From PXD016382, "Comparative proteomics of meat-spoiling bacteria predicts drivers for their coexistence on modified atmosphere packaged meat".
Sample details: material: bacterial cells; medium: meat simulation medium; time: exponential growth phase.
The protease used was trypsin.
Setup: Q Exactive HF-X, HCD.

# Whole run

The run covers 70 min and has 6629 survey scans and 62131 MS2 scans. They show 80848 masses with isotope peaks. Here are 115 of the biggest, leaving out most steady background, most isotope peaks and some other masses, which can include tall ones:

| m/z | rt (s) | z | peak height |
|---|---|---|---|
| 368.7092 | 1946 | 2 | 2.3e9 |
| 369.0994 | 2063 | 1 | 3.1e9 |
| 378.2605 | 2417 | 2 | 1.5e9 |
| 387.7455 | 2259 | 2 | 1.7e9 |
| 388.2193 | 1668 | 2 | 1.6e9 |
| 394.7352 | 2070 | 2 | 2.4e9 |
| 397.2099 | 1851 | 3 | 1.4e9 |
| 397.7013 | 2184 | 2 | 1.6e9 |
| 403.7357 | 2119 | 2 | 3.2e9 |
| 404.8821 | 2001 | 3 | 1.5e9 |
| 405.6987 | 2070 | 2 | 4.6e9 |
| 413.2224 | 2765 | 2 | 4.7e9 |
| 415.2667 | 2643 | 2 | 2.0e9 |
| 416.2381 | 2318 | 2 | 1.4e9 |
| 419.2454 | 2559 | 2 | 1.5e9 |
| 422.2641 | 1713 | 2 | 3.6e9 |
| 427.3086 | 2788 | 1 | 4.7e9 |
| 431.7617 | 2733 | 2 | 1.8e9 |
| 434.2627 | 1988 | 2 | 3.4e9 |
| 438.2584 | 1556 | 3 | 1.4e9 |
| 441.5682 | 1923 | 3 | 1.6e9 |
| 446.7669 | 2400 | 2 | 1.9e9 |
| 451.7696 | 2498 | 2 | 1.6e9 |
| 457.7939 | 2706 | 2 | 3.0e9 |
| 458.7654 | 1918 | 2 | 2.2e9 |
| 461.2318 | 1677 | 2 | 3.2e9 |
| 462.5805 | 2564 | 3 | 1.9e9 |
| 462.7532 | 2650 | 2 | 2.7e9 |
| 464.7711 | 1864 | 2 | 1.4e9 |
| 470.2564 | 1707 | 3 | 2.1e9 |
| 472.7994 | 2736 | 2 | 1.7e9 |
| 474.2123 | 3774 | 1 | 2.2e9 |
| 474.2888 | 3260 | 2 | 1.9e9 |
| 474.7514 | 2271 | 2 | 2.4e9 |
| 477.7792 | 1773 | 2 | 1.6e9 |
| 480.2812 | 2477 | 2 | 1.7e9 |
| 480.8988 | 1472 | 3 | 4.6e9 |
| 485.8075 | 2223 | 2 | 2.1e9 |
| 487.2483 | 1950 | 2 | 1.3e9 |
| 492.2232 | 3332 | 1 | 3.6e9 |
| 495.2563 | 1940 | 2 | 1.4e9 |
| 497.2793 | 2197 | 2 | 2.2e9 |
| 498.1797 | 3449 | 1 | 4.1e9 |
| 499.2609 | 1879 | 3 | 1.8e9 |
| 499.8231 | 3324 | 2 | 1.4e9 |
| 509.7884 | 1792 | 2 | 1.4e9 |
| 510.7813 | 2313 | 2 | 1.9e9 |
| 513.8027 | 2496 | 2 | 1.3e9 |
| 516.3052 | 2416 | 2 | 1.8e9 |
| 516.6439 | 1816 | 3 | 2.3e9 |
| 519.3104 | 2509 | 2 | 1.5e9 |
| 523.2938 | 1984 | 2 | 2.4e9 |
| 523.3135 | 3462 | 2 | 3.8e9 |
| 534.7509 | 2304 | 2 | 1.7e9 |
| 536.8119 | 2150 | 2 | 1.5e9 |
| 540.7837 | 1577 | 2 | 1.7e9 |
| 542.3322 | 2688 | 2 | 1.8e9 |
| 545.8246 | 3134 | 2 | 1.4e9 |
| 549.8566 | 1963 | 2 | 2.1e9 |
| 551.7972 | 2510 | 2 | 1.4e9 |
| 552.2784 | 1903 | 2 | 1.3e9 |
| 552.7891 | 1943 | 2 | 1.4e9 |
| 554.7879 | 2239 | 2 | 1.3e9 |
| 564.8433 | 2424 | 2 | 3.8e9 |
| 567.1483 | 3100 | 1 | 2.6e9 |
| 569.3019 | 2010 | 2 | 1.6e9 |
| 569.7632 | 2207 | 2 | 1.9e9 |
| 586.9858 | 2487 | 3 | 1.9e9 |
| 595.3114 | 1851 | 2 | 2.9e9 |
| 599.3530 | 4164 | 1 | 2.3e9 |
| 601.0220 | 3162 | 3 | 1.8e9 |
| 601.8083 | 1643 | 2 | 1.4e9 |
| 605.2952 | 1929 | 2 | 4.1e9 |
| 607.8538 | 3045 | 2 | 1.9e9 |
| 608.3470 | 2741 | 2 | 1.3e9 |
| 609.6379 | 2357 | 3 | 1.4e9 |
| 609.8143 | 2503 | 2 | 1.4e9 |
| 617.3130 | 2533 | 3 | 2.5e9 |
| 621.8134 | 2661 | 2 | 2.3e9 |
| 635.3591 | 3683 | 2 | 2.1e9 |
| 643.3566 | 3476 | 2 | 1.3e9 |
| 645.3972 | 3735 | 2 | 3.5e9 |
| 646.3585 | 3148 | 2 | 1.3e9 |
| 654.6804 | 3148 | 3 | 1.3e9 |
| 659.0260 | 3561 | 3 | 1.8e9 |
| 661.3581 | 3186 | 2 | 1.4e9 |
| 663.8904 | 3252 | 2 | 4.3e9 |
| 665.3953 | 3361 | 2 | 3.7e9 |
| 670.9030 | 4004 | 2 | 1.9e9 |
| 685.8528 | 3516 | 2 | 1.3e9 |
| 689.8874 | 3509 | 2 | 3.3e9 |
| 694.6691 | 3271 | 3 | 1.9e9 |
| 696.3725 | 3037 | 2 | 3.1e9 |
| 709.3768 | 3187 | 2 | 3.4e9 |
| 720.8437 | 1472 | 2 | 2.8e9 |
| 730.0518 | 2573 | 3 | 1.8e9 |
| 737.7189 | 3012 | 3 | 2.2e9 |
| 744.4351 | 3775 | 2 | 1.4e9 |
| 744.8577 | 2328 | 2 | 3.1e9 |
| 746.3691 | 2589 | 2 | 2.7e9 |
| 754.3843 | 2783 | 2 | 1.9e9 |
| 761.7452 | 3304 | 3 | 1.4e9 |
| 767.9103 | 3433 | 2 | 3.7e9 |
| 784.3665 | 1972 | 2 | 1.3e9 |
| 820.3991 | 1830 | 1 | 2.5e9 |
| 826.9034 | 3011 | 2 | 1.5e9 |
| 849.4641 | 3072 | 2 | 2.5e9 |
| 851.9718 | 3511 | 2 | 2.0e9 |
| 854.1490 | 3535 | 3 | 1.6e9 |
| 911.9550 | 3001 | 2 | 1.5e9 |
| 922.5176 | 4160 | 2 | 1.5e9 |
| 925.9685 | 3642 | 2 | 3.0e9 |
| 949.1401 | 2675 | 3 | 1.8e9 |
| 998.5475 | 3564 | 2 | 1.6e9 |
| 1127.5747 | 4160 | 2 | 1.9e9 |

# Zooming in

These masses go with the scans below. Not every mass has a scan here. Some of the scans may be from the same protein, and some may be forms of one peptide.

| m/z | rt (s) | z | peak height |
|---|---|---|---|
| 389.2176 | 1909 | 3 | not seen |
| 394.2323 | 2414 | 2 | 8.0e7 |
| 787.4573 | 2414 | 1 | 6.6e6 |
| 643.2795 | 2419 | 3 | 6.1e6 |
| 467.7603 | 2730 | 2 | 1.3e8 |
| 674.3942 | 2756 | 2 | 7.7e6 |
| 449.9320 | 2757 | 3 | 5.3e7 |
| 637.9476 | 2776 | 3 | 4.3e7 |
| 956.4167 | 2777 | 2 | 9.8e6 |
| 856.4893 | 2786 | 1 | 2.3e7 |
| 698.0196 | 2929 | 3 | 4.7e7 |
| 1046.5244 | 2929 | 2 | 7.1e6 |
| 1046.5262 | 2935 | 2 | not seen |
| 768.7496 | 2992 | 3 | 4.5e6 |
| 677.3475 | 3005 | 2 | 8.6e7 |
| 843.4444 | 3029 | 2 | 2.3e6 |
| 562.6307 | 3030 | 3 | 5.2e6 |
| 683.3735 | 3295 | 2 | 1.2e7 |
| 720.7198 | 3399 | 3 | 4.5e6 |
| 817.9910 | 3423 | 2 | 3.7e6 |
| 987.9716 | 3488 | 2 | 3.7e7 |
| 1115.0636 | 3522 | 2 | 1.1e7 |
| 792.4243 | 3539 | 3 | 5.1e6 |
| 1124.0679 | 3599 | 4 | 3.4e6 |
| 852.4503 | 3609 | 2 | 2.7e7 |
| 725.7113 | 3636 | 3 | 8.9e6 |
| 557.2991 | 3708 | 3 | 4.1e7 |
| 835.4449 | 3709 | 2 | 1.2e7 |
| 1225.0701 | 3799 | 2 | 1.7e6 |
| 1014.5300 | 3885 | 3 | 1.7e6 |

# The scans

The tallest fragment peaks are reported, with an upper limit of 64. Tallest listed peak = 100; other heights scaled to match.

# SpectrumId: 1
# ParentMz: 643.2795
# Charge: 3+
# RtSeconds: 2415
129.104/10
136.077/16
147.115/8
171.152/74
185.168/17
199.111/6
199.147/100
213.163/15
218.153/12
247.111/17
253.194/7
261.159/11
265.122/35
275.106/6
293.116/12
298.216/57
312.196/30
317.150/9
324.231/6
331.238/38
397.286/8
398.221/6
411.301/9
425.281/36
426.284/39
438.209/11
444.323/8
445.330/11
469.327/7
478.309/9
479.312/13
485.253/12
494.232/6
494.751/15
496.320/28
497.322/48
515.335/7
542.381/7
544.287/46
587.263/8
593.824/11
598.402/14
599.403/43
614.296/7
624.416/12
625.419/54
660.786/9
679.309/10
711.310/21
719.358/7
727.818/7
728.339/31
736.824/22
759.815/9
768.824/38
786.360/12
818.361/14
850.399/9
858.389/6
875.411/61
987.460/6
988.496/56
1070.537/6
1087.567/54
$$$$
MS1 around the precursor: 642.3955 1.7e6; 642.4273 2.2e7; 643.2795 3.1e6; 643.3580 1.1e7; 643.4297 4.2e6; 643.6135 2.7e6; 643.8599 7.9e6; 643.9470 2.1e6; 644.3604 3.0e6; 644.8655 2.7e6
Peak labels: 719.358 y5; 850.399 y6 +M; 987.460 y7 +H; 494.232 y7^2+; 587.263 y9^2+ +AD; 660.786 y10^2+ +M(+15.99); 711.310 y11^2+ +T; 768.824 y12^2+ +D; 818.361 y13^2+ +V; 293.116 b2 +EY; 679.309 y11-CH4SO^2+; 736.824 y12-CH4SO^2+; 759.815 y12-H2O^2+; 786.360 y13-CH4SO^2+; 275.106 b2-H2O; 265.122 a2; 136.077 Y immonium
Ranking:
1. EYVDTM(+15.99)ADHMQETWR (90%)
Probably co-isolated: VVVLFNESHNK [z=2] - 147.115 y1; 199.147 b2; 261.159 y2; 298.216 b3; 398.221 y3; 411.301 b4; 485.253 y4; 614.296 y5; 728.339 y6; 875.411 y7; 988.496 y8; 1087.567 y9

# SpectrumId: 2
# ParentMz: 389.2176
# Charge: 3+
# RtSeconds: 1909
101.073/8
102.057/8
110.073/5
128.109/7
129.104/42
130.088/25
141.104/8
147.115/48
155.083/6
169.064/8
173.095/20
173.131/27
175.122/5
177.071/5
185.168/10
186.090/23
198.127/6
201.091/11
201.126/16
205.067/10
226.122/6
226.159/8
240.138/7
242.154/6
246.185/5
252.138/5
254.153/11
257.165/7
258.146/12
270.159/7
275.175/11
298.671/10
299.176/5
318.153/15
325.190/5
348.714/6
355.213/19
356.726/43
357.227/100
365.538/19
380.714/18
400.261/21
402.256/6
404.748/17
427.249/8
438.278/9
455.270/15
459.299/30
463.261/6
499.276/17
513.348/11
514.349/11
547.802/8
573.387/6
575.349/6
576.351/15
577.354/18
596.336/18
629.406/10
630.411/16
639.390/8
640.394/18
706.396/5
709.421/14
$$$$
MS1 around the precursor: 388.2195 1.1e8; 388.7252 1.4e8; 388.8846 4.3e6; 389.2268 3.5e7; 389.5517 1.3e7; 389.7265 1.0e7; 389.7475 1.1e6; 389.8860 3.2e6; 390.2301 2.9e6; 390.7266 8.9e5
Peak labels: 147.115 y1 +K; 246.185 y2 +V; 427.249 y7^2+; 499.276 y9^2+ +SG; 547.802 y10^2+ +P; 365.538 y10^3+; 129.104 y1-H2O; 130.088 y1-NH3; 141.104 a2; 102.057 E immonium; 110.073 H immonium
Ranking:
1. APSGHEVELVK (90%)

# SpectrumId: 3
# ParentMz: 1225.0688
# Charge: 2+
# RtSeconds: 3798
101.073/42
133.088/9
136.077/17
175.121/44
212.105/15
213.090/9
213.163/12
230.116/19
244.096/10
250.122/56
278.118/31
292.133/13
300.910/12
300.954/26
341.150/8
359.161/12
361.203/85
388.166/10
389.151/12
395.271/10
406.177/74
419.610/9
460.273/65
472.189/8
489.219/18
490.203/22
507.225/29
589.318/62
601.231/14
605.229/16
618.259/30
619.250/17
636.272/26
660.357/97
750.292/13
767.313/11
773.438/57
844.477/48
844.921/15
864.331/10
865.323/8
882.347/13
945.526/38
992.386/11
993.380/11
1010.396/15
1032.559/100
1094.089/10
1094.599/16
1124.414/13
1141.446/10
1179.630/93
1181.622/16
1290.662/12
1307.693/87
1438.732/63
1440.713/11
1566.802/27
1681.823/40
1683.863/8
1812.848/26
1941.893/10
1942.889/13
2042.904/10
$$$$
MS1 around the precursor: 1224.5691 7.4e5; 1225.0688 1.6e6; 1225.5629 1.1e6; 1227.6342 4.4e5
Peak labels: 175.121 y1 +R; 361.203 y2 +W; 460.273 y3 +V; 589.318 y4 +E; 660.357 y5 +A; 773.438 y6 +L; 844.477 y7 +A; 945.526 y8 +T; 1032.559 y9 +S; 1179.630 y10 +F; 1307.693 y11 +Q; 1438.732 y12 +M; 1566.802 y13 +Q; 1681.823 y14 +D; 1812.848 y15 +M; 1941.893 y16 +E; 278.118 b2 +NY; 406.177 b3 +Q; 507.225 b4 +T; 636.272 b5 +E; 767.313 b6 +M; 882.347 b7 +D; 1010.396 b8 +Q; 1141.446 b9 +M; 1290.662 y11-NH3; 388.166 b3-H2O; 389.151 b3-NH3; 489.219 b4-H2O; 490.203 b4-NH3; 618.259 b5-H2O; 619.250 b5-NH3; 750.292 b6-NH3; 864.331 b7-H2O; 992.386 b8-H2O; 993.380 b8-NH3; 1124.414 b9-NH3; 250.122 a2; 212.105 int. QT-H2O; 230.116 int. QT; 244.096 int. DQ; 292.133 int. YQ; 341.150 int. QTE-H2O; 359.161 int. QTE; 101.073 Q immonium; 136.077 Y immonium; 1942.889 y16 isotope
Ranking:
1. NYQTEMDQMQFSTALAEVWR via the M+1 peak (99%)

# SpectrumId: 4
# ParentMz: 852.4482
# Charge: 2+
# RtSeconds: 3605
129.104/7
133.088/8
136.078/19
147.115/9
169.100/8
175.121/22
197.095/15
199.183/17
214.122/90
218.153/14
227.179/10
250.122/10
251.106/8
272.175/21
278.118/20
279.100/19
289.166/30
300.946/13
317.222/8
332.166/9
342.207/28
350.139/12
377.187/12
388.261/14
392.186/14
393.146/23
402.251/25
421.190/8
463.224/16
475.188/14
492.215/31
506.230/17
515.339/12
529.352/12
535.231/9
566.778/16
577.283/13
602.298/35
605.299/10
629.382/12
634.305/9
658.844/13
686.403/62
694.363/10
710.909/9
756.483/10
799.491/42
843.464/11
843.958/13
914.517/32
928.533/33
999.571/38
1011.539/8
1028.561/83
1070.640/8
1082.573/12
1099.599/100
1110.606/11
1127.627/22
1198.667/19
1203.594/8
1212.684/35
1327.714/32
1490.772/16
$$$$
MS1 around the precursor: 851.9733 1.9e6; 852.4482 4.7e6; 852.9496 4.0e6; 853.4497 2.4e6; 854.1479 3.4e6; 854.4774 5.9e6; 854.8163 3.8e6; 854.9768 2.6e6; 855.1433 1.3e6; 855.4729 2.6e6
Peak labels: 175.121 y1 +R; 289.166 y2 +N; 402.251 y3 +L; 515.339 y4 +L; 629.382 y5 +N; 686.403 y6 +G; 799.491 y7 +L; 914.517 y8 +D; 1028.561 y9 +N; 1099.599 y10 +A; 1212.684 y11 +L; 1327.714 y12 +D; 1490.772 y13 +Y; 214.122 b2 +VN; 377.187 b3 +Y; 492.215 b4 +D; 605.299 b5 +L; 1011.539 y9-NH3; 1082.573 y10-NH3; 197.095 b2-NH3; 475.188 b4-NH3; 250.122 int. NY-CO; 251.106 int. YD-CO; 278.118 int. NY; 279.100 int. YD; 392.186 int. YDL; 393.146 int. NYD; 463.224 int. YDLA; 506.230 int. NYDL; 136.078 Y immonium
Ranking:
1. VNYDLANDLGNLLNR (99%)
Probably co-isolated: LLDYAQAGDNIGALLR [z=2] - 227.179 b2; 342.207 b3; 529.352 y5; 756.483 y7; 928.533 y9; 999.571 y10; 1127.627 y11; 1198.667 y12

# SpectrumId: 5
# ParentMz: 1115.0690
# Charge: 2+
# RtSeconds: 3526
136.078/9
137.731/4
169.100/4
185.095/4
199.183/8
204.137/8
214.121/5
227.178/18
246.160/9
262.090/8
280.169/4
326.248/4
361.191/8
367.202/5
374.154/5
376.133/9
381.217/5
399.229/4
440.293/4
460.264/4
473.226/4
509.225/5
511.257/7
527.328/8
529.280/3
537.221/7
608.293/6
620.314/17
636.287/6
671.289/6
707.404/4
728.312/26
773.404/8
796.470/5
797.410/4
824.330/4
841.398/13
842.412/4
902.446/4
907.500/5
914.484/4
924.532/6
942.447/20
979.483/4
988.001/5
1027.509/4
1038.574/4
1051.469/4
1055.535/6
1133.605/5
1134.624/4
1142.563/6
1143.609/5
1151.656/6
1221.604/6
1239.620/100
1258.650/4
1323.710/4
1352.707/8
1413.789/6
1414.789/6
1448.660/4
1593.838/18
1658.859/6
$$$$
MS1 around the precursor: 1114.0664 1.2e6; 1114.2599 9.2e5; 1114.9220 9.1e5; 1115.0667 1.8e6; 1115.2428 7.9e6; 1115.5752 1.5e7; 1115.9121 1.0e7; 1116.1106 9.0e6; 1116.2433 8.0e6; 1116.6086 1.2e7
Peak labels: 1133.605 y11; 1593.838 y15; 797.410 y15^2+; 537.221 b5; 636.287 b6 +V; 509.225 a5; 608.293 a6; 136.078 Y immonium
Ranking:
1. YC(+57.02)GGVVPTYVGDVTAFDAPLK (35%)

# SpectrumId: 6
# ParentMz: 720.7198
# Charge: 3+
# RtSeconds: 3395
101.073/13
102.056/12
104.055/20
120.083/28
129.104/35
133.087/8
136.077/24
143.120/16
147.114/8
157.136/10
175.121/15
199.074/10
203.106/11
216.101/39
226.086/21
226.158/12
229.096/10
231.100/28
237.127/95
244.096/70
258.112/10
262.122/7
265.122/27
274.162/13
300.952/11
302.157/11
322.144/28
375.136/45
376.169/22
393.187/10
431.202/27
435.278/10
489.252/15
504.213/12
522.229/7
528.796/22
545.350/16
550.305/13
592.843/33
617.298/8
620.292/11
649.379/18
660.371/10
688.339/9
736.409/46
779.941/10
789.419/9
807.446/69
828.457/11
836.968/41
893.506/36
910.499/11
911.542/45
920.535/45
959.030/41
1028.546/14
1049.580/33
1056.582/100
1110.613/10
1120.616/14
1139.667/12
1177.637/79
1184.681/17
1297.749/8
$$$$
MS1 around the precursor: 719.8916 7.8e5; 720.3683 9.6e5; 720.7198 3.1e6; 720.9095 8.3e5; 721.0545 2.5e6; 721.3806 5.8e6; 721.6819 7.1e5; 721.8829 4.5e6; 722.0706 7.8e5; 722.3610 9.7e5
Peak labels: 175.121 y1 +R; 545.350 y5; 660.371 y6 +D; 789.419 y7 +E; 1056.582 y10 +PGL; 528.796 y10^2+; 1184.681 y11 +K; 592.843 y11^2+; 1297.749 y12 +I; 649.379 y12^2+; 779.941 y14^2+ +NF; 836.968 y15^2+ +N; 893.506 y16^2+ +I; 959.030 y17^2+ +M; 244.096 b2 +NE; 375.136 b3 +M; 828.457 y15-NH3^2+; 226.086 b2-H2O; 216.101 a2; 376.169 int. NNF; 489.252 int. INNF; 102.056 E immonium; 104.055 M immonium; 120.083 F immonium
Ranking:
1. NEMINNFIKPGLEDLAVSR (99%)

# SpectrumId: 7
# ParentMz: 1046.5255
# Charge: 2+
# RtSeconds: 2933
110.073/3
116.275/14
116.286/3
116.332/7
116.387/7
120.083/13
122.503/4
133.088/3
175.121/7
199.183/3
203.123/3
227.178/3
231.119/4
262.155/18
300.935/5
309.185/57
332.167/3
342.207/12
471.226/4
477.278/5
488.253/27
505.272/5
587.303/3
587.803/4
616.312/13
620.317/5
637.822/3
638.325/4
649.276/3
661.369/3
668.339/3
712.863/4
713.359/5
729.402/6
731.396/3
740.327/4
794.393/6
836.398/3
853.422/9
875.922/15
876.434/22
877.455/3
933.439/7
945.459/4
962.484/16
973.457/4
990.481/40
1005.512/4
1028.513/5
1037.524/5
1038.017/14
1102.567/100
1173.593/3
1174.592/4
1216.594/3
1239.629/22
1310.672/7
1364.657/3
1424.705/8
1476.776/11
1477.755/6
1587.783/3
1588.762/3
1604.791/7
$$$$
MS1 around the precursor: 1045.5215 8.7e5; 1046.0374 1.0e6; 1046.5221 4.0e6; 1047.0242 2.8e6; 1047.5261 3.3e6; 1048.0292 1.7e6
Peak labels: 175.121 y1 +R; 262.155 y2 +S; 488.253 y4 +PE; 616.312 y5 +Q; 729.402 y6 +I; 1005.512 y8 +EF; 1102.567 y9 +P; 1239.629 y10 +H; 620.317 y10^2+; 1310.672 y11 +A; 1424.705 y12 +N; 712.863 y12^2+; 1587.783 y13 +Y; 794.393 y13^2+; 875.922 y14^2+ +Y; 933.439 y15^2+ +D; 227.178 b2 +LL; 342.207 b3 +D; 505.272 b4 +Y; 668.339 b5 +Y; 853.422 b7 +NA; 990.481 b8 +H; 1604.791 b13; 471.226 y4-NH3; 836.398 b7-NH3; 973.457 b8-NH3; 199.183 a2; 477.278 a4; 962.484 a8; 1037.524 p-H2O^2+; 1038.017 p-NH3^2+; 110.073 H immonium; 120.083 F immonium; 713.359 y12^2+ isotope
Ranking:
1. LLDYYNAHPEFIQPESR (99%)

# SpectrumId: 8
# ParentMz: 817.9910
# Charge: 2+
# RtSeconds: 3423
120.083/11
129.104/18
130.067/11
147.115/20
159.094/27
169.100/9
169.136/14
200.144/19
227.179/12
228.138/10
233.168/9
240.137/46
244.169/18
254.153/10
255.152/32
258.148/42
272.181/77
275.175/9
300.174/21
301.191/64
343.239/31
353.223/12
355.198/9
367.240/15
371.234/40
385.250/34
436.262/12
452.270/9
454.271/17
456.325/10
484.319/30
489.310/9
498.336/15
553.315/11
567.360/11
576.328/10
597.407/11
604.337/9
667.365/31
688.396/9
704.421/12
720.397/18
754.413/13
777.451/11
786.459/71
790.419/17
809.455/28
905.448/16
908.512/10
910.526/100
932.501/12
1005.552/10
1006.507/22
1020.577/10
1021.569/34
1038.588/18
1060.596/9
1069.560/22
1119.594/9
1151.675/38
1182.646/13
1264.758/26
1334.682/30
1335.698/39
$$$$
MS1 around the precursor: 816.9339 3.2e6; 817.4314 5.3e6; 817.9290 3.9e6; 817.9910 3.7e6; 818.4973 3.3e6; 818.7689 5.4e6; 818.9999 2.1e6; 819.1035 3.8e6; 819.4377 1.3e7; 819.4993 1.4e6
Peak labels: 147.115 y1 +K; 244.169 y2 +P; 452.270 y4 +HA; 553.315 y5 +T; 910.526 y8 +PFL; 1038.588 y9 +Q; 1151.675 y10 +L; 1264.758 y11 +L; 258.148 b3 +VSA; 371.234 b4 +I; 484.319 b5 +L; 597.407 b6 +L; 129.104 y1-H2O; 1020.577 y9-H2O; 1021.569 y9-NH3; 169.100 b2-H2O; 240.137 b3-H2O; 353.223 b4-H2O; 343.239 a4; 456.325 a5; 385.250 int. SAIL; 667.365 int. PFLTHA; 120.083 F immonium
Ranking:
1. VSAILLQPFLTHAPK (90%)

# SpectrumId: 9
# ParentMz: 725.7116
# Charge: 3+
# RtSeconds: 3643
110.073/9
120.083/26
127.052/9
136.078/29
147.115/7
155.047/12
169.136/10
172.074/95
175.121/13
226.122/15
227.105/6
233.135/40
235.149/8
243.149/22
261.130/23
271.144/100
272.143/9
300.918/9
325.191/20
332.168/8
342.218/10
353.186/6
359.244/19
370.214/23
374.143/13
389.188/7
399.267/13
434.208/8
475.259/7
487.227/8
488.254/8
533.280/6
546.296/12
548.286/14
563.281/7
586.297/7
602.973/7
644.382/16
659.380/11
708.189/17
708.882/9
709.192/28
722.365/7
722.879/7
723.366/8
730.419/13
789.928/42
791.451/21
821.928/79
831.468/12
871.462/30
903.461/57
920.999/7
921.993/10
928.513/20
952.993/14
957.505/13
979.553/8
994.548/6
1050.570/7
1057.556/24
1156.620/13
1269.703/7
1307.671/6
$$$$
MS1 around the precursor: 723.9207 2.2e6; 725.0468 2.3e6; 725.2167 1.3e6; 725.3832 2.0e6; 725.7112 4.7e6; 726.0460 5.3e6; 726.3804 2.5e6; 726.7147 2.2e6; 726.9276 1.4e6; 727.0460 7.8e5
Peak labels: 175.121 y1 +R; 359.244 y3 +AL; 644.382 y6 +GLD; 791.451 y7 +F; 928.513 y8 +H; 1057.556 y9 +E; 1156.620 y10 +V; 1269.703 y11 +L; 708.882 y12^2+ +M(+15.99); 821.928 y14^2+ +PE; 903.461 y15^2+ +Y; 952.993 y16^2+ +V; 172.074 b2 +GN; 271.144 b3 +V; 370.214 b4 +V; 533.280 b5 +Y; 342.218 y3-NH3; 789.928 y14-CH4SO^2+; 871.462 y15-CH4SO^2+; 920.999 y16-CH4SO^2+; 155.047 b2-NH3; 353.186 b4-NH3; 243.149 a3; 227.105 int. PE; 374.143 int. PEM(+15.99); 487.227 int. PEM(+15.99)L; 586.297 int. PEM(+15.99)LV; 110.073 H immonium; 120.083 F immonium; 136.078 Y immonium
Ranking:
1. GNVVYPEM(+15.99)LVEHFGLDALR (99%)
Probably co-isolated: M(+15.99)LADIAVHDAAAFTALAEQAK [z=3] - 147.115 y1; 261.130 b2; 332.168 b3; 475.259 y4; 546.296 y5; 659.380 y6; 730.419 y7; 831.468 y8

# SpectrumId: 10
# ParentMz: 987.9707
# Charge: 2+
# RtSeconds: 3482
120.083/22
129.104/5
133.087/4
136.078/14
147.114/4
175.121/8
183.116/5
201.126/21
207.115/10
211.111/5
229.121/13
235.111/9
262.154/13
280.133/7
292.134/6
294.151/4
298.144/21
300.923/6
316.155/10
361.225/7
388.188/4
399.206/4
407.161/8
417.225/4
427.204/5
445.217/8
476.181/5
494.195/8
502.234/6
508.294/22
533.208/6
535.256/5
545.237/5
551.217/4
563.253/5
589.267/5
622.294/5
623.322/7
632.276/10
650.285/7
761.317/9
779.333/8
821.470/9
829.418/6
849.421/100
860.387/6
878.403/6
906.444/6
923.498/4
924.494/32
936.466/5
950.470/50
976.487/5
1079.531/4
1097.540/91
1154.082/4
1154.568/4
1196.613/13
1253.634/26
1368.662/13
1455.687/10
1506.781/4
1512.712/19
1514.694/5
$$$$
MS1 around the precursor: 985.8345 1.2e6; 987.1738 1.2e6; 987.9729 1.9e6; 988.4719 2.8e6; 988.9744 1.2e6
Peak labels: 175.121 y1 +R; 262.154 y2 +S; 361.225 y3 +V; 508.294 y4 +F; 623.322 y5 +D; 849.421 y7 +PE; 950.470 y8 +T; 1097.540 y9 +F; 1196.613 y10 +V; 1253.634 y11 +G; 1368.662 y12 +D; 1455.687 y13 +S; 1512.712 y14 +G; 229.121 b2 +EV; 316.155 b3 +S; 779.333 b8; 878.403 b9 +V; 1079.531 y9-H2O; 211.111 b2-H2O; 298.144 b3-H2O; 445.217 b4-H2O; 502.234 b5-H2O; 589.267 b6-H2O; 761.317 b8-H2O; 860.387 b9-H2O; 201.126 a2; 207.115 int. SF-CO; 235.111 int. SF; 292.134 int. SFG; 407.161 int. FGSD; 120.083 F immonium
Ranking:
1. EVSFGSDGVFTPEDFVSR (99%)

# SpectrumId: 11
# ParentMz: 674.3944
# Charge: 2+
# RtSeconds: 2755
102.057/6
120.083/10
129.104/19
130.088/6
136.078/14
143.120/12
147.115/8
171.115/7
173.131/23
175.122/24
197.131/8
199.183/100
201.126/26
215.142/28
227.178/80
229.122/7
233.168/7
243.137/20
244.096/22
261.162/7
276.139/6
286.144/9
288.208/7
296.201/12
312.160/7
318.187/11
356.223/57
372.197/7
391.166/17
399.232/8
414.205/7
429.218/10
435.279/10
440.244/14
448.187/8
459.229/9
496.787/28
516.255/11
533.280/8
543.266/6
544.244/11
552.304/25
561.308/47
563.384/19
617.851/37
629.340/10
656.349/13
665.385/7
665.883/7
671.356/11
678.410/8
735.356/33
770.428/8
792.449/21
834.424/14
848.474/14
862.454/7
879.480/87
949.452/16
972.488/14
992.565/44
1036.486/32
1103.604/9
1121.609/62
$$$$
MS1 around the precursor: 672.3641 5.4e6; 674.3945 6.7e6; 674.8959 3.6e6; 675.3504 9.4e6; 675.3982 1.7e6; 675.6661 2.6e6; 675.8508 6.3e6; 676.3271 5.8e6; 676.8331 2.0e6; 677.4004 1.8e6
Peak labels: 175.122 y1 +R; 288.208 y2 +I; 435.279 y3 +F; 792.449 y6 +NDK; 879.480 y7 +S; 440.244 y7^2+; 992.565 y8 +I; 496.787 y8^2+; 1121.609 y9 +E; 561.308 y9^2+; 617.851 y10^2+ +L; 227.178 b2 +LL; 356.223 b3 +E; 862.454 y7-NH3; 1103.604 y9-H2O; 552.304 y9-H2O^2+; 199.183 a2; 665.385 p-H2O^2+; 665.883 p-NH3^2+; 215.142 int. LE-CO; 233.168 int. FI-CO; 243.137 int. LE; 261.162 int. FI; 102.057 E immonium; 120.083 F immonium
Ranking:
1. LLEISNDKFIR (99%)
Probably co-isolated: LSISDVGDM(+15.99)IQR [z=2] - 201.126 b2; 735.356 y6; 834.424 y7; 949.452 y8; 1036.486 y9

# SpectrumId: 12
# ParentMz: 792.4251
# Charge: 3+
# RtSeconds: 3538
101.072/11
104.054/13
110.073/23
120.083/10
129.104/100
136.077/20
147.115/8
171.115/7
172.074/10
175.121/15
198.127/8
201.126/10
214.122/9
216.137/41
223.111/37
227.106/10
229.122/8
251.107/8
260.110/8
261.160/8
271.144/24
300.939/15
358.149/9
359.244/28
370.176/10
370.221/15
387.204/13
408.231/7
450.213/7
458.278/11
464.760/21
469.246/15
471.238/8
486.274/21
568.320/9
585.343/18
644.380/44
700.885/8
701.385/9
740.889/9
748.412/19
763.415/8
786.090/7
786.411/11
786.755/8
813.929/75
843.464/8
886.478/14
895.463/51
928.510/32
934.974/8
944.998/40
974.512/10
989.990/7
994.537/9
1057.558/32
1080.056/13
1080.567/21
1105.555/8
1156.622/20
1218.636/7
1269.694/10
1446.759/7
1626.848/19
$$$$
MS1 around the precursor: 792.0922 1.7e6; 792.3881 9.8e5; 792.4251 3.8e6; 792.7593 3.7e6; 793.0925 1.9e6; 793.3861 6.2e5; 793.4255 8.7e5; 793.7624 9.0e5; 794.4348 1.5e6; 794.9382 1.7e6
Peak labels: 175.121 y1 +R; 359.244 y3 +AL; 644.380 y6 +GLD; 928.510 y8 +HF; 464.760 y8^2+; 1057.558 y9 +E; 1156.622 y10 +V; 700.885 y12^2+ +ML; 1626.848 y14 +PE; 813.929 y14^2+; 895.463 y15^2+ +Y; 944.998 y16^2+ +V; 994.537 y17^2+ +V; 1080.056 y19^2+ +GN; 216.137 b2 +SK; 387.204 b4 +GN; 486.274 b5 +V; 585.343 b6 +V; 748.412 b7 +Y; 974.512 b9 +PE; 1105.555 b10 +M; 1218.636 b11 +L; 1446.759 b13 +VE; 198.127 b2-H2O; 370.176 b4-NH3; 469.246 b5-NH3; 568.320 b6-NH3; 458.278 a5; 786.090 p-H2O^3+; 786.411 p-NH3^3+; 171.115 int. GL; 172.074 int. GN; 201.126 int. VE-CO; 214.122 int. NV; 227.106 int. PE; 229.122 int. VE; 271.144 int. GNV; 358.149 int. PEM; 104.054 M immonium; 110.073 H immonium; 120.083 F immonium; 136.077 Y immonium; 701.385 y12^2+ isotope; 1080.567 y19^2+ isotope
Ranking:
1. SKGNVVYPEMLVEHFGLDALR via the M+1 peak (99%)

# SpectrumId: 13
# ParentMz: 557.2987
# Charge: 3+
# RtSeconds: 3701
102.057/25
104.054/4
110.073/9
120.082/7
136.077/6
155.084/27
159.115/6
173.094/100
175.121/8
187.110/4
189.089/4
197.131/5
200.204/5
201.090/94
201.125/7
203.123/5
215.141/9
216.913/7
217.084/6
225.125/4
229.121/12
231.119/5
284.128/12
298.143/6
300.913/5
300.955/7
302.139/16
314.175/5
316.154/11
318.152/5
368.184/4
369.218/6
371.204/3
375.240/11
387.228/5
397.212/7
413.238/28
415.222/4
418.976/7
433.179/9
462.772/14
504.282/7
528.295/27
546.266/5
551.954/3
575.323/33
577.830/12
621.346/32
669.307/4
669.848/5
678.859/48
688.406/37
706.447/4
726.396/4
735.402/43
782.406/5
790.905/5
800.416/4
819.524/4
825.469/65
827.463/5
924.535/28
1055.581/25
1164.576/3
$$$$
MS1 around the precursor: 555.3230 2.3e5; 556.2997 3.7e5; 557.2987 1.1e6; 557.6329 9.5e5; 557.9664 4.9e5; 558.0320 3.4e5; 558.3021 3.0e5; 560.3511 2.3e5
Peak labels: 175.121 y1 +R; 375.240 y3 +SL; 504.282 y4 +E; 575.323 y5 +A; 688.406 y6 +L; 825.469 y7 +H; 413.238 y7^2+; 924.535 y8 +V; 462.772 y8^2+; 1055.581 y9 +M; 528.295 y9^2+; 577.830 y10^2+ +V; 621.346 y11^2+ +S; 678.859 y12^2+ +D; 735.402 y13^2+ +L; 201.090 b2 +AE; 314.175 b3 +L; 669.848 y12-H2O^2+; 726.396 y13-H2O^2+; 173.094 a2; 159.115 int. SV-CO; 187.110 int. SV; 189.089 int. ES-CO; 201.125 int. SL; 203.123 int. VM-CO; 217.084 int. ES; 229.121 int. LD; 231.119 int. VM; 284.128 int. DSV-H2O; 298.143 int. LDS-H2O; 302.139 int. DSV; 316.154 int. LDS; 318.152 int. SVM; 415.222 int. LDSV; 433.179 int. DSVM; 102.057 E immonium; 104.054 M immonium; 110.073 H immonium
Ranking:
1. AELDSVMVHLAESLR (99%)

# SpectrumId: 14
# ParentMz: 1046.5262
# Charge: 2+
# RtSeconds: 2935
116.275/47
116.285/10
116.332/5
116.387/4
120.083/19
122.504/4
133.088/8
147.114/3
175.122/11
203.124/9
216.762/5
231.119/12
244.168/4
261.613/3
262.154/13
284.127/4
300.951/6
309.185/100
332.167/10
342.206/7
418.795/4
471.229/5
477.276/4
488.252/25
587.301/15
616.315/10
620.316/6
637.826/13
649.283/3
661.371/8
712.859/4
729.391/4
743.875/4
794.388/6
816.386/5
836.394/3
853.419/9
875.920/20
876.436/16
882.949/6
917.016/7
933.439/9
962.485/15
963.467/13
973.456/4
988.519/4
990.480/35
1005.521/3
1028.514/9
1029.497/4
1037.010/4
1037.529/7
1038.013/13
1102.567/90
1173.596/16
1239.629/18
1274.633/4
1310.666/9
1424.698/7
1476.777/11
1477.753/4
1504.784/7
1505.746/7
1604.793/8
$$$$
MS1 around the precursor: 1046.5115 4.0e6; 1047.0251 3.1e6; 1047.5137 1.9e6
Same precursor as scan 7 and at about the same time. The peaks in common include scan 7's y10, y10^2+, y11, y12, y12^2+, y13^2+, y14^2+ and y15^2+.
Peak labels: 175.122 y1 +R; 262.154 y2 +S; 488.252 y4 +PE; 616.315 y5 +Q; 729.391 y6 +I; 1005.521 y8 +EF; 1102.567 y9 +P; 1239.629 y10 +H; 620.316 y10^2+; 1310.666 y11 +A; 1424.698 y12 +N; 712.859 y12^2+; 794.388 y13^2+ +Y; 875.920 y14^2+ +Y; 933.439 y15^2+ +D; 342.206 b3 +LLD; 853.419 b7; 990.480 b8 +H; 1604.793 b13; 471.229 y4-NH3; 836.394 b7-NH3; 973.456 b8-NH3; 962.485 a8; 1038.013 p-NH3^2+; 120.083 F immonium
Ranking:
1. LLDYYNAHPEFIQPESR (99%)

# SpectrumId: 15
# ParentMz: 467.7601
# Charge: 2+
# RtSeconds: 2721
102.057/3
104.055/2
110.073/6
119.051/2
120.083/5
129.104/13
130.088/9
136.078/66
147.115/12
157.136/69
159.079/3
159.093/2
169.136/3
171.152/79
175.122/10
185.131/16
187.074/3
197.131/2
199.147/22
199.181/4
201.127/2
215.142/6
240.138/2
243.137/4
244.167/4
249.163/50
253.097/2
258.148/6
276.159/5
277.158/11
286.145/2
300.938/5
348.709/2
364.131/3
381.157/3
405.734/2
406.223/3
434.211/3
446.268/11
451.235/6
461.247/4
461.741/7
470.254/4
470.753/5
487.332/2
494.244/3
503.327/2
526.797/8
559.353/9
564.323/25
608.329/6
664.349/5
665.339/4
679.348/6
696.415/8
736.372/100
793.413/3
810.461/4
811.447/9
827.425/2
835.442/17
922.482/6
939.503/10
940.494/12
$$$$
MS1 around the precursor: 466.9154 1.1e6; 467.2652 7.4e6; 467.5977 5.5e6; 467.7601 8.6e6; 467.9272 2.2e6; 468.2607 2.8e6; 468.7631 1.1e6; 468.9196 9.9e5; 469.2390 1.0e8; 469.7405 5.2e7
Peak labels: 175.122 y1 +R; 451.235 y3 +FE; 564.323 y4 +I; 679.348 y5 +D; 736.372 y6 +G; 835.442 y7 +V; 199.147 b2 +VV; 434.211 y3-NH3; 171.152 a2; 286.145 int. GDI; 102.057 E immonium; 120.083 F immonium
Ranking:
1. VVGDIFER (99%)
Probably co-isolated: ALYIENHLGIEK [z=3] - 147.115 y1; 185.131 b2; 276.159 y2; 446.268 y4; 559.353 y5; 696.415 y6; 810.461 y7; 939.503 y8

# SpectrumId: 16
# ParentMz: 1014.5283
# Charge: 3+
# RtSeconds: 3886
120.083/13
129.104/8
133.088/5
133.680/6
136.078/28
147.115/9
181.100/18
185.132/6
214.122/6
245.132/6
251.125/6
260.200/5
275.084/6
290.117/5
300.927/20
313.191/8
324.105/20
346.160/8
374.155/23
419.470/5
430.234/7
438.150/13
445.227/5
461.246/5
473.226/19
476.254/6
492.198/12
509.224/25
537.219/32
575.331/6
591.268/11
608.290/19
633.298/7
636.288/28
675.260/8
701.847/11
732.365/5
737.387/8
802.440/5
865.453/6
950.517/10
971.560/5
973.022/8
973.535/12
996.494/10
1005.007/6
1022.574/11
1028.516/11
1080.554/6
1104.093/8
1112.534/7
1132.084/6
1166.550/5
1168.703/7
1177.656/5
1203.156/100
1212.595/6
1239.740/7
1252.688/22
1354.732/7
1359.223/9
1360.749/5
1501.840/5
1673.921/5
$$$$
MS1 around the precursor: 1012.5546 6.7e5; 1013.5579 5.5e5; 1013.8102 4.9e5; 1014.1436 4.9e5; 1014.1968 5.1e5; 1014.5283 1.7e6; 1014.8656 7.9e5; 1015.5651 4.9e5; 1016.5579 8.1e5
Peak labels: 147.115 y1 +K; 1168.703 y11; 1239.740 y12 +A; 1501.840 y14 +FD; 1673.921 y16 +TA; 973.022 y19^2+ +GDV; 1022.574 y20^2+ +V; 1104.093 y21^2+ +Y; 1203.156 y23^2+ +PT; 1252.688 y24^2+ +V; 1359.223 y27^2+ +GGV; 324.105 b2 +YC(+57.02); 438.150 b4 +GG; 537.219 b5 +V; 636.288 b6 +V; 129.104 y1-H2O; 509.224 a5; 608.290 a6; 214.122 int. GGV; 275.084 int. C(+57.02)GG; 313.191 int. GGVV; 374.155 int. C(+57.02)GGV; 461.246 int. VPTY; 633.298 int. PTYVGD; 120.083 F immonium; 136.078 Y immonium
Ranking:
1. YC(+57.02)GGVVPTYVGDVTAFDAPLKAVADEVVK via the M+1 peak (90%)

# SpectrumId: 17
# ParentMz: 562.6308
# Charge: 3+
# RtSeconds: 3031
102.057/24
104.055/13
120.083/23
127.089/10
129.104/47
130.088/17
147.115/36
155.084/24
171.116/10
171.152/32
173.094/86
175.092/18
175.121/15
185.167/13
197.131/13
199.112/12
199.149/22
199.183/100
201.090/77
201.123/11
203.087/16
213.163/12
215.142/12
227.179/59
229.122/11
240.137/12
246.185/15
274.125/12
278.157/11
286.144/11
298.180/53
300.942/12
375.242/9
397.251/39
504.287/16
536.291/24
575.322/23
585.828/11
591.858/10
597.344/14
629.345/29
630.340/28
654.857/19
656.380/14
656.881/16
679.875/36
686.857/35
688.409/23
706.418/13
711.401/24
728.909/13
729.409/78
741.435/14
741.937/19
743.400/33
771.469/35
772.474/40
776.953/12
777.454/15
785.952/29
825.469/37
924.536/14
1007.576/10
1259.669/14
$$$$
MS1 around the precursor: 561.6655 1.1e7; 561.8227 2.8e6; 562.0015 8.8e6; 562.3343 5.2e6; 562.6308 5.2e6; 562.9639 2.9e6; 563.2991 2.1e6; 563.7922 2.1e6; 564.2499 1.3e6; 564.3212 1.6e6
Relative to scan 13, this peptide measures about 16.00 Da heavier. Recurring here: scan 13's b2, y1, y3, y4, y5, y6, y7 and y8. Moved by the same mass, divided by the ion's charge: scan 13's y9^2+ to 536.291, y10^2+ to 585.828, y11^2+ to 629.345, y12^2+ to 686.857, y13^2+ to 743.400.
Peak labels: 175.121 y1 +R; 375.242 y3 +SL; 504.287 y4 +E; 575.322 y5 +A; 688.409 y6 +L; 825.469 y7 +H; 924.536 y8 +V; 536.291 y9^2+ +M(+15.99); 585.828 y10^2+ +V; 629.345 y11^2+ +S; 686.857 y12^2+ +D; 743.400 y13^2+ +L; 201.090 b2 +AE; 1007.576 y9-CH4SO; 597.344 y11-CH4SO^2+; 654.857 y12-CH4SO^2+; 711.401 y13-CH4SO^2+; 173.094 a2; 102.057 E immonium; 104.055 M immonium
Ranking:
1. AELDSVM(+15.99)VHLAESLR (99%)

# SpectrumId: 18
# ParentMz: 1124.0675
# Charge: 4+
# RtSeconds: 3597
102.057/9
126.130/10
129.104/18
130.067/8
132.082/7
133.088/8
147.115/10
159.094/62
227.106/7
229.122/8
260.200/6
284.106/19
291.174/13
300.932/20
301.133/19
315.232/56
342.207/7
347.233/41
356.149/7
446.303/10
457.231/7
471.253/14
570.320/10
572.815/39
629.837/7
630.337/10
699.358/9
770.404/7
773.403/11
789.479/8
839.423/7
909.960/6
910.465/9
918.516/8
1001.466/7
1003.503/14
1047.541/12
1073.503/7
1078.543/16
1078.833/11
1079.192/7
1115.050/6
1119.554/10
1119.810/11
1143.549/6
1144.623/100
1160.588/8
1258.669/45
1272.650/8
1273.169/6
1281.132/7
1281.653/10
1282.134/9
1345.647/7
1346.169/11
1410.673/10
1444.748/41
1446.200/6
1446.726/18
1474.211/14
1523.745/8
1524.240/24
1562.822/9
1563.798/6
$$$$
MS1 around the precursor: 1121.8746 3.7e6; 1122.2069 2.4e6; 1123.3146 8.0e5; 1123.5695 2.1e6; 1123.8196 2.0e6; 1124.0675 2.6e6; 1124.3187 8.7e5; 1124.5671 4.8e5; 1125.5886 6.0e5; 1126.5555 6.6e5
Peak labels: 147.115 y1 +K; 260.200 y2 +L; 347.233 y3 +S; 446.303 y4 +V; 789.479 y7 +TEL; 918.516 y8 +E; 1144.623 y10 +PE; 572.815 y10^2+; 1258.669 y11 +N; 629.837 y11^2+; 1444.748 y12 +W; 229.122 b2 +LD; 342.207 b3 +L; 471.253 b4 +E; 570.320 b5 +V; 699.358 b6 +E; 770.404 b7 +A; 1160.588 b10 +NYI; 773.403 b13^2+ +KEQ; 909.960 b16^2+ +MAA; 1281.132 b23^2+; 1474.211 b27^2+; 1523.745 b28^2+ +V; 129.104 y1-H2O; 227.106 int. PE; 301.133 int. WN; 356.149 int. PEE; 102.057 E immonium; 159.094 W immonium; 630.337 y11^2+ isotope; 910.465 b16^2+ isotope; 1524.240 b28^2+ isotope
Ranking:
1. LDLEVEANYIKEQMAAGKPETTEEEAGVWNPEETELVSLK via the M+3 peak (90%)

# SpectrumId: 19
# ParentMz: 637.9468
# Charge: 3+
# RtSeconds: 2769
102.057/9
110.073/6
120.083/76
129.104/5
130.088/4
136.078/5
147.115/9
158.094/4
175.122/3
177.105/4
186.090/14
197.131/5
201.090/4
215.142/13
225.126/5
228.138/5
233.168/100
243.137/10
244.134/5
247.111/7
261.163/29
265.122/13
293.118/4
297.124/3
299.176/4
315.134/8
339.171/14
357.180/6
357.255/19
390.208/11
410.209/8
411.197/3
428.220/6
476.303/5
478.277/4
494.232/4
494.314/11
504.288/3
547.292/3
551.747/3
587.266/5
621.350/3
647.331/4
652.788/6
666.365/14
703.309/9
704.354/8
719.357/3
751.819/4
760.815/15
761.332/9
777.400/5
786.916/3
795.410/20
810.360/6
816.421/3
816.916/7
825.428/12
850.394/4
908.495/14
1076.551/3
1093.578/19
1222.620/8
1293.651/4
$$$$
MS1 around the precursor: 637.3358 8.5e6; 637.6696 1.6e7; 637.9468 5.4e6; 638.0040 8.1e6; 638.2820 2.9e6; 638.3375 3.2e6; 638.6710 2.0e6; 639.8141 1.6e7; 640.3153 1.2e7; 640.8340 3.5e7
Against scan 1, this peptide measures about 16.00 Da lighter. The peaks in common include scan 1's b2, y5, y6, y7^2+ and y9^2+. Moved by the same mass, divided by the ion's charge: that scan's y10^2+ to 652.788, y11^2+ to 703.309, y13^2+ to 810.360.
Peak labels: 175.122 y1 +R; 719.357 y5; 850.394 y6 +M; 494.232 y7^2+ +H; 551.747 y8^2+ +D; 587.266 y9^2+ +A; 652.788 y10^2+ +M; 703.309 y11^2+ +T; 810.360 y13^2+ +VD; 293.118 b2 +EY; 158.094 y1-NH3; 751.819 y12-H2O^2+; 102.057 a1; 265.122 a2; 110.073 H immonium; 136.078 Y immonium
Ranking:
1. EYVDTMADHMQETWR (99%)
Probably co-isolated: FIELNAEGQIEGDHPIK [z=3] - 147.115 y1; 261.163 b2; 357.255 y3; 390.208 b3; 494.314 y4; 666.365 y6; 795.410 y7; 908.495 y8; 1093.578 y10; 1222.620 y11; 1293.651 y12

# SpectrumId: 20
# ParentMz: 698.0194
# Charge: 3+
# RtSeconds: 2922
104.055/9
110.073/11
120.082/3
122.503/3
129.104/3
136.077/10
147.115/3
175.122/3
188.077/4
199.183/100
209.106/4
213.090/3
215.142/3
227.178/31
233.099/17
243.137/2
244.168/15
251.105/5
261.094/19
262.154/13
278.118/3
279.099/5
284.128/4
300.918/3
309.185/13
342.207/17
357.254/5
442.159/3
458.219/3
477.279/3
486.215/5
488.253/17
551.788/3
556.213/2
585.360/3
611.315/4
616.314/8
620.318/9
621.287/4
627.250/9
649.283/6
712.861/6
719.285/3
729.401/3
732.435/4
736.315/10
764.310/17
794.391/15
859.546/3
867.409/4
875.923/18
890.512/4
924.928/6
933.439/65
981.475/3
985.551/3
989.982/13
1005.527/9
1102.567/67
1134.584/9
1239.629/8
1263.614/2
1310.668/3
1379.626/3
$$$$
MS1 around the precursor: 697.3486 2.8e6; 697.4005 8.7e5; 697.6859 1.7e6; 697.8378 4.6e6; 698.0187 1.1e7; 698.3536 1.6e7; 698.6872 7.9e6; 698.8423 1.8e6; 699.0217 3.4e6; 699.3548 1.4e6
The same neutral mass as scan 7, in a different charge state and at about the same time. Recurring here: that scan's y9, y10, y10^2+, y11, y12^2+, y13^2+, y14^2+ and y15^2+.
Peak labels: 175.122 y1 +R; 262.154 y2 +S; 488.253 y4 +PE; 616.314 y5 +Q; 729.401 y6 +I; 1102.567 y9 +PEF; 551.788 y9^2+; 1239.629 y10 +H; 620.318 y10^2+; 1310.668 y11 +A; 712.861 y12^2+ +N; 794.391 y13^2+ +Y; 875.923 y14^2+ +Y; 933.439 y15^2+ +D; 989.982 y16^2+ +L; 227.178 b2 +LL; 342.207 b3 +D; 611.315 y10-H2O^2+; 867.409 y14-NH3^2+; 924.928 y15-NH3^2+; 981.475 y16-NH3^2+; 199.183 a2; 209.106 int. AH; 251.105 int. DY-CO; 278.118 int. YN; 279.099 int. DY; 486.215 int. YNAH; 556.213 int. DYYN; 110.073 H immonium; 120.082 F immonium; 136.077 Y immonium
Ranking:
1. LLDYYNAHPEFIQPESR (99%)
Probably co-isolated: MEEDGTFEVLPK [z=2] - 147.115 y1; 244.168 y2; 261.094 b2; 357.254 y3; 732.435 y6; 890.512 y8; 1134.584 y10

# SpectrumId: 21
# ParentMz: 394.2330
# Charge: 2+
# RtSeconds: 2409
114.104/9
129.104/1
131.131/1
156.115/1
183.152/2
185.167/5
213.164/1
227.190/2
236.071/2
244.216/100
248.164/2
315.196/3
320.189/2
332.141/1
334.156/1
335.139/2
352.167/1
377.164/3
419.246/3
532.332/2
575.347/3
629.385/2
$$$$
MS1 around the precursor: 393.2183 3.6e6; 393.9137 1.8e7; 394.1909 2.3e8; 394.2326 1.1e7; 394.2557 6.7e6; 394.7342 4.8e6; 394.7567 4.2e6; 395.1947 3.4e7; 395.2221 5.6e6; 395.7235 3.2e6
Peak labels: 419.246 y3 +FPR; 532.332 y4 +I; 629.385 y5 +P; 315.196 y5^2+
Ranking:
1. GTPIFPR (90%)

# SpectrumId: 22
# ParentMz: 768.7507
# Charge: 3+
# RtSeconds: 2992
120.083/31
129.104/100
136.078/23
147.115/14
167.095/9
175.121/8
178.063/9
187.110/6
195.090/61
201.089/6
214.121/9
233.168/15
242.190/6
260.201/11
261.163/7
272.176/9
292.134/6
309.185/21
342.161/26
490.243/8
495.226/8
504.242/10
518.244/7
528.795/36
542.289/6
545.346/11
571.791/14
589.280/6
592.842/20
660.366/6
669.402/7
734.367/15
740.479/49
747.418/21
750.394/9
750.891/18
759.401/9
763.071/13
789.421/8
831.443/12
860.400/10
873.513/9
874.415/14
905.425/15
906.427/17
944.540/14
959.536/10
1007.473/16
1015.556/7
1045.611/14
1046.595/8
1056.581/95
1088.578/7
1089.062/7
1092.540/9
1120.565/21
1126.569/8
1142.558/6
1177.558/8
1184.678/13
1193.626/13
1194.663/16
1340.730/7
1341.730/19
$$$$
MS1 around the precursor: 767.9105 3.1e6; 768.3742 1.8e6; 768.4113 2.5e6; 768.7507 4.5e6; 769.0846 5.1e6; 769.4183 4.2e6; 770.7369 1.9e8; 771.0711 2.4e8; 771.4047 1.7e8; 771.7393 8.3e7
Compared with scan 6, this peptide measures about 144.09 Da heavier. Shared peaks include scan 6's y1, y5, y7, y10, y10^2+, y11 and y11^2+.
Peak labels: 175.121 y1 +R; 545.346 y5; 789.421 y7 +ED; 959.536 y9 +GL; 1056.581 y10 +P; 528.795 y10^2+; 1184.678 y11 +K; 592.842 y11^2+; 1088.578 y19^2+; 860.400 b7; 1007.473 b8 +F; 504.242 b8^2+; 1120.565 b9 +I; 747.418 p-CH4SO^3+; 763.071 p-NH3^3+; 120.083 F immonium
Ranking:
1. KNEM(+15.99)INNFIKPGLEDLAVSR (90%)

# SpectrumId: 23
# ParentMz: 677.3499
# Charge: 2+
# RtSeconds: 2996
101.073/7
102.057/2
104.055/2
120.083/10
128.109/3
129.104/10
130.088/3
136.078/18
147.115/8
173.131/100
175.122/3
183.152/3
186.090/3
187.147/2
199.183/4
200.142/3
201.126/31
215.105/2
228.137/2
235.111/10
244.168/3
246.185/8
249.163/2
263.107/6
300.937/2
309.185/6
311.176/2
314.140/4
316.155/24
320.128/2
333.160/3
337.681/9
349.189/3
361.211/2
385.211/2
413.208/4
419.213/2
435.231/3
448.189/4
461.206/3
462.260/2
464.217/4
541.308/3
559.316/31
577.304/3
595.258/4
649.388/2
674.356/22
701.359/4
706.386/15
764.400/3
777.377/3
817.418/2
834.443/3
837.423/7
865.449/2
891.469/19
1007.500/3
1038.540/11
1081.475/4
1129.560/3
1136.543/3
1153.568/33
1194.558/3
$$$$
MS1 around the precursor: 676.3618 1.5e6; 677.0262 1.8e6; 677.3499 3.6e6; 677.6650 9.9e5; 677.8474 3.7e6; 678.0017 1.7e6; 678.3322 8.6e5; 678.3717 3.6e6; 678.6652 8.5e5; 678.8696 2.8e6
Peak labels: 147.115 y1 +K; 246.185 y2 +V; 361.211 y3 +D; 462.260 y4 +T; 559.316 y5 +P; 706.386 y6 +F; 834.443 y7 +Q; 891.469 y8 +G; 1038.540 y9 +F; 1153.568 y10 +D; 201.126 b2 +TV; 316.155 b3 +D; 129.104 y1-H2O; 130.088 y1-NH3; 541.308 y5-H2O; 817.418 y7-NH3; 1136.543 y10-NH3; 173.131 a2; 186.090 int. GQ; 215.105 int. VD; 235.111 int. DF-CO; 263.107 int. DF; 314.140 int. PTD; 320.128 int. DFG; 333.160 int. FGQ; 413.208 int. PTDV; 448.189 int. DFGQ; 461.206 int. FPTD; 101.073 Q immonium; 120.083 F immonium
Ranking:
1. TVDFGQFPTDVK (99%)

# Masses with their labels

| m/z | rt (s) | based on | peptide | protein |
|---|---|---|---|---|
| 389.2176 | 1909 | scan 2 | APSGHEVELVK | metG |
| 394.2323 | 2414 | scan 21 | GTPIFPR | metG |
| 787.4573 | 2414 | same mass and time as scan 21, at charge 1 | GTPIFPR | metG |
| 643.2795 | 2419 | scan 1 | EYVDTM(+15.99)ADHMQETWR | metG |
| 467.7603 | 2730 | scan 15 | VVGDIFER | metG |
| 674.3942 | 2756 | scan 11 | LLEISNDKFIR | metG |
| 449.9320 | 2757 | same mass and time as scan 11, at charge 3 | LLEISNDKFIR | metG |
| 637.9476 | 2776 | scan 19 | EYVDTMADHMQETWR | metG |
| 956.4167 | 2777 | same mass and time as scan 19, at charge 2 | EYVDTMADHMQETWR | metG |
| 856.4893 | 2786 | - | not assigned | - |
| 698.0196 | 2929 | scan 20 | LLDYYNAHPEFIQPESR | metG |
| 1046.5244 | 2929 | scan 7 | LLDYYNAHPEFIQPESR | metG |
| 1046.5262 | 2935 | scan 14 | LLDYYNAHPEFIQPESR | metG |
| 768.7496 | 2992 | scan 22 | KNEM(+15.99)INNFIKPGLEDLAVSR | metG |
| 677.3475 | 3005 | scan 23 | TVDFGQFPTDVK | metG |
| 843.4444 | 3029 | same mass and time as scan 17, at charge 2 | AELDSVM(+15.99)VHLAESLR | metG |
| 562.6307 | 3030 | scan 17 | AELDSVM(+15.99)VHLAESLR | metG |
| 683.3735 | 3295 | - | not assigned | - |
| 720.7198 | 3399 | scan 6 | NEMINNFIKPGLEDLAVSR | metG |
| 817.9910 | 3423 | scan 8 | VSAILLQPFLTHAPK | metG |
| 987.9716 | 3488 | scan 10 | EVSFGSDGVFTPEDFVSR | metG |
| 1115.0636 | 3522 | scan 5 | YC(+57.02)GGVVPTYVGDVTAFDAPLK (only a guess) | metG, if the peptide is right |
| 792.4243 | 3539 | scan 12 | SKGNVVYPEMLVEHFGLDALR via the M+1 peak | metG |
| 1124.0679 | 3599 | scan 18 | LDLEVEANYIKEQMAAGKPETTEEEAGVWNPEETELVSLK via the M+3 peak | metG |
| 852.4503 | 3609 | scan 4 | VNYDLANDLGNLLNR | metG |
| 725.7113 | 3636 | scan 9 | GNVVYPEM(+15.99)LVEHFGLDALR | metG |
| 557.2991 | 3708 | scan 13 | AELDSVMVHLAESLR | metG |
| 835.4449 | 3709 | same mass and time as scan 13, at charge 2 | AELDSVMVHLAESLR | metG |
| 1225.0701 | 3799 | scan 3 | NYQTEMDQMQFSTALAEVWR via the M+1 peak | metG |
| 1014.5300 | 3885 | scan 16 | YC(+57.02)GGVVPTYVGDVTAFDAPLKAVADEVVK via the M+1 peak | metG |

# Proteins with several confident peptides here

- Scans 1, 2, 3, 4, 6, 7, 8, 9, 10, 11, 12, 13, 14, 15, 16, 17, 18, 19, 20, 21, 22 and 23: 18 peptides of Methionine--tRNA ligase (metG, A0AAW9JS14). These scans cover residues 71-96, 105-112, 157-167, 182-218, 313-333, 339-371, 379-427, 452-481, 499-510 and 515-561 of its 671 residues. Scan 5 may belong here too.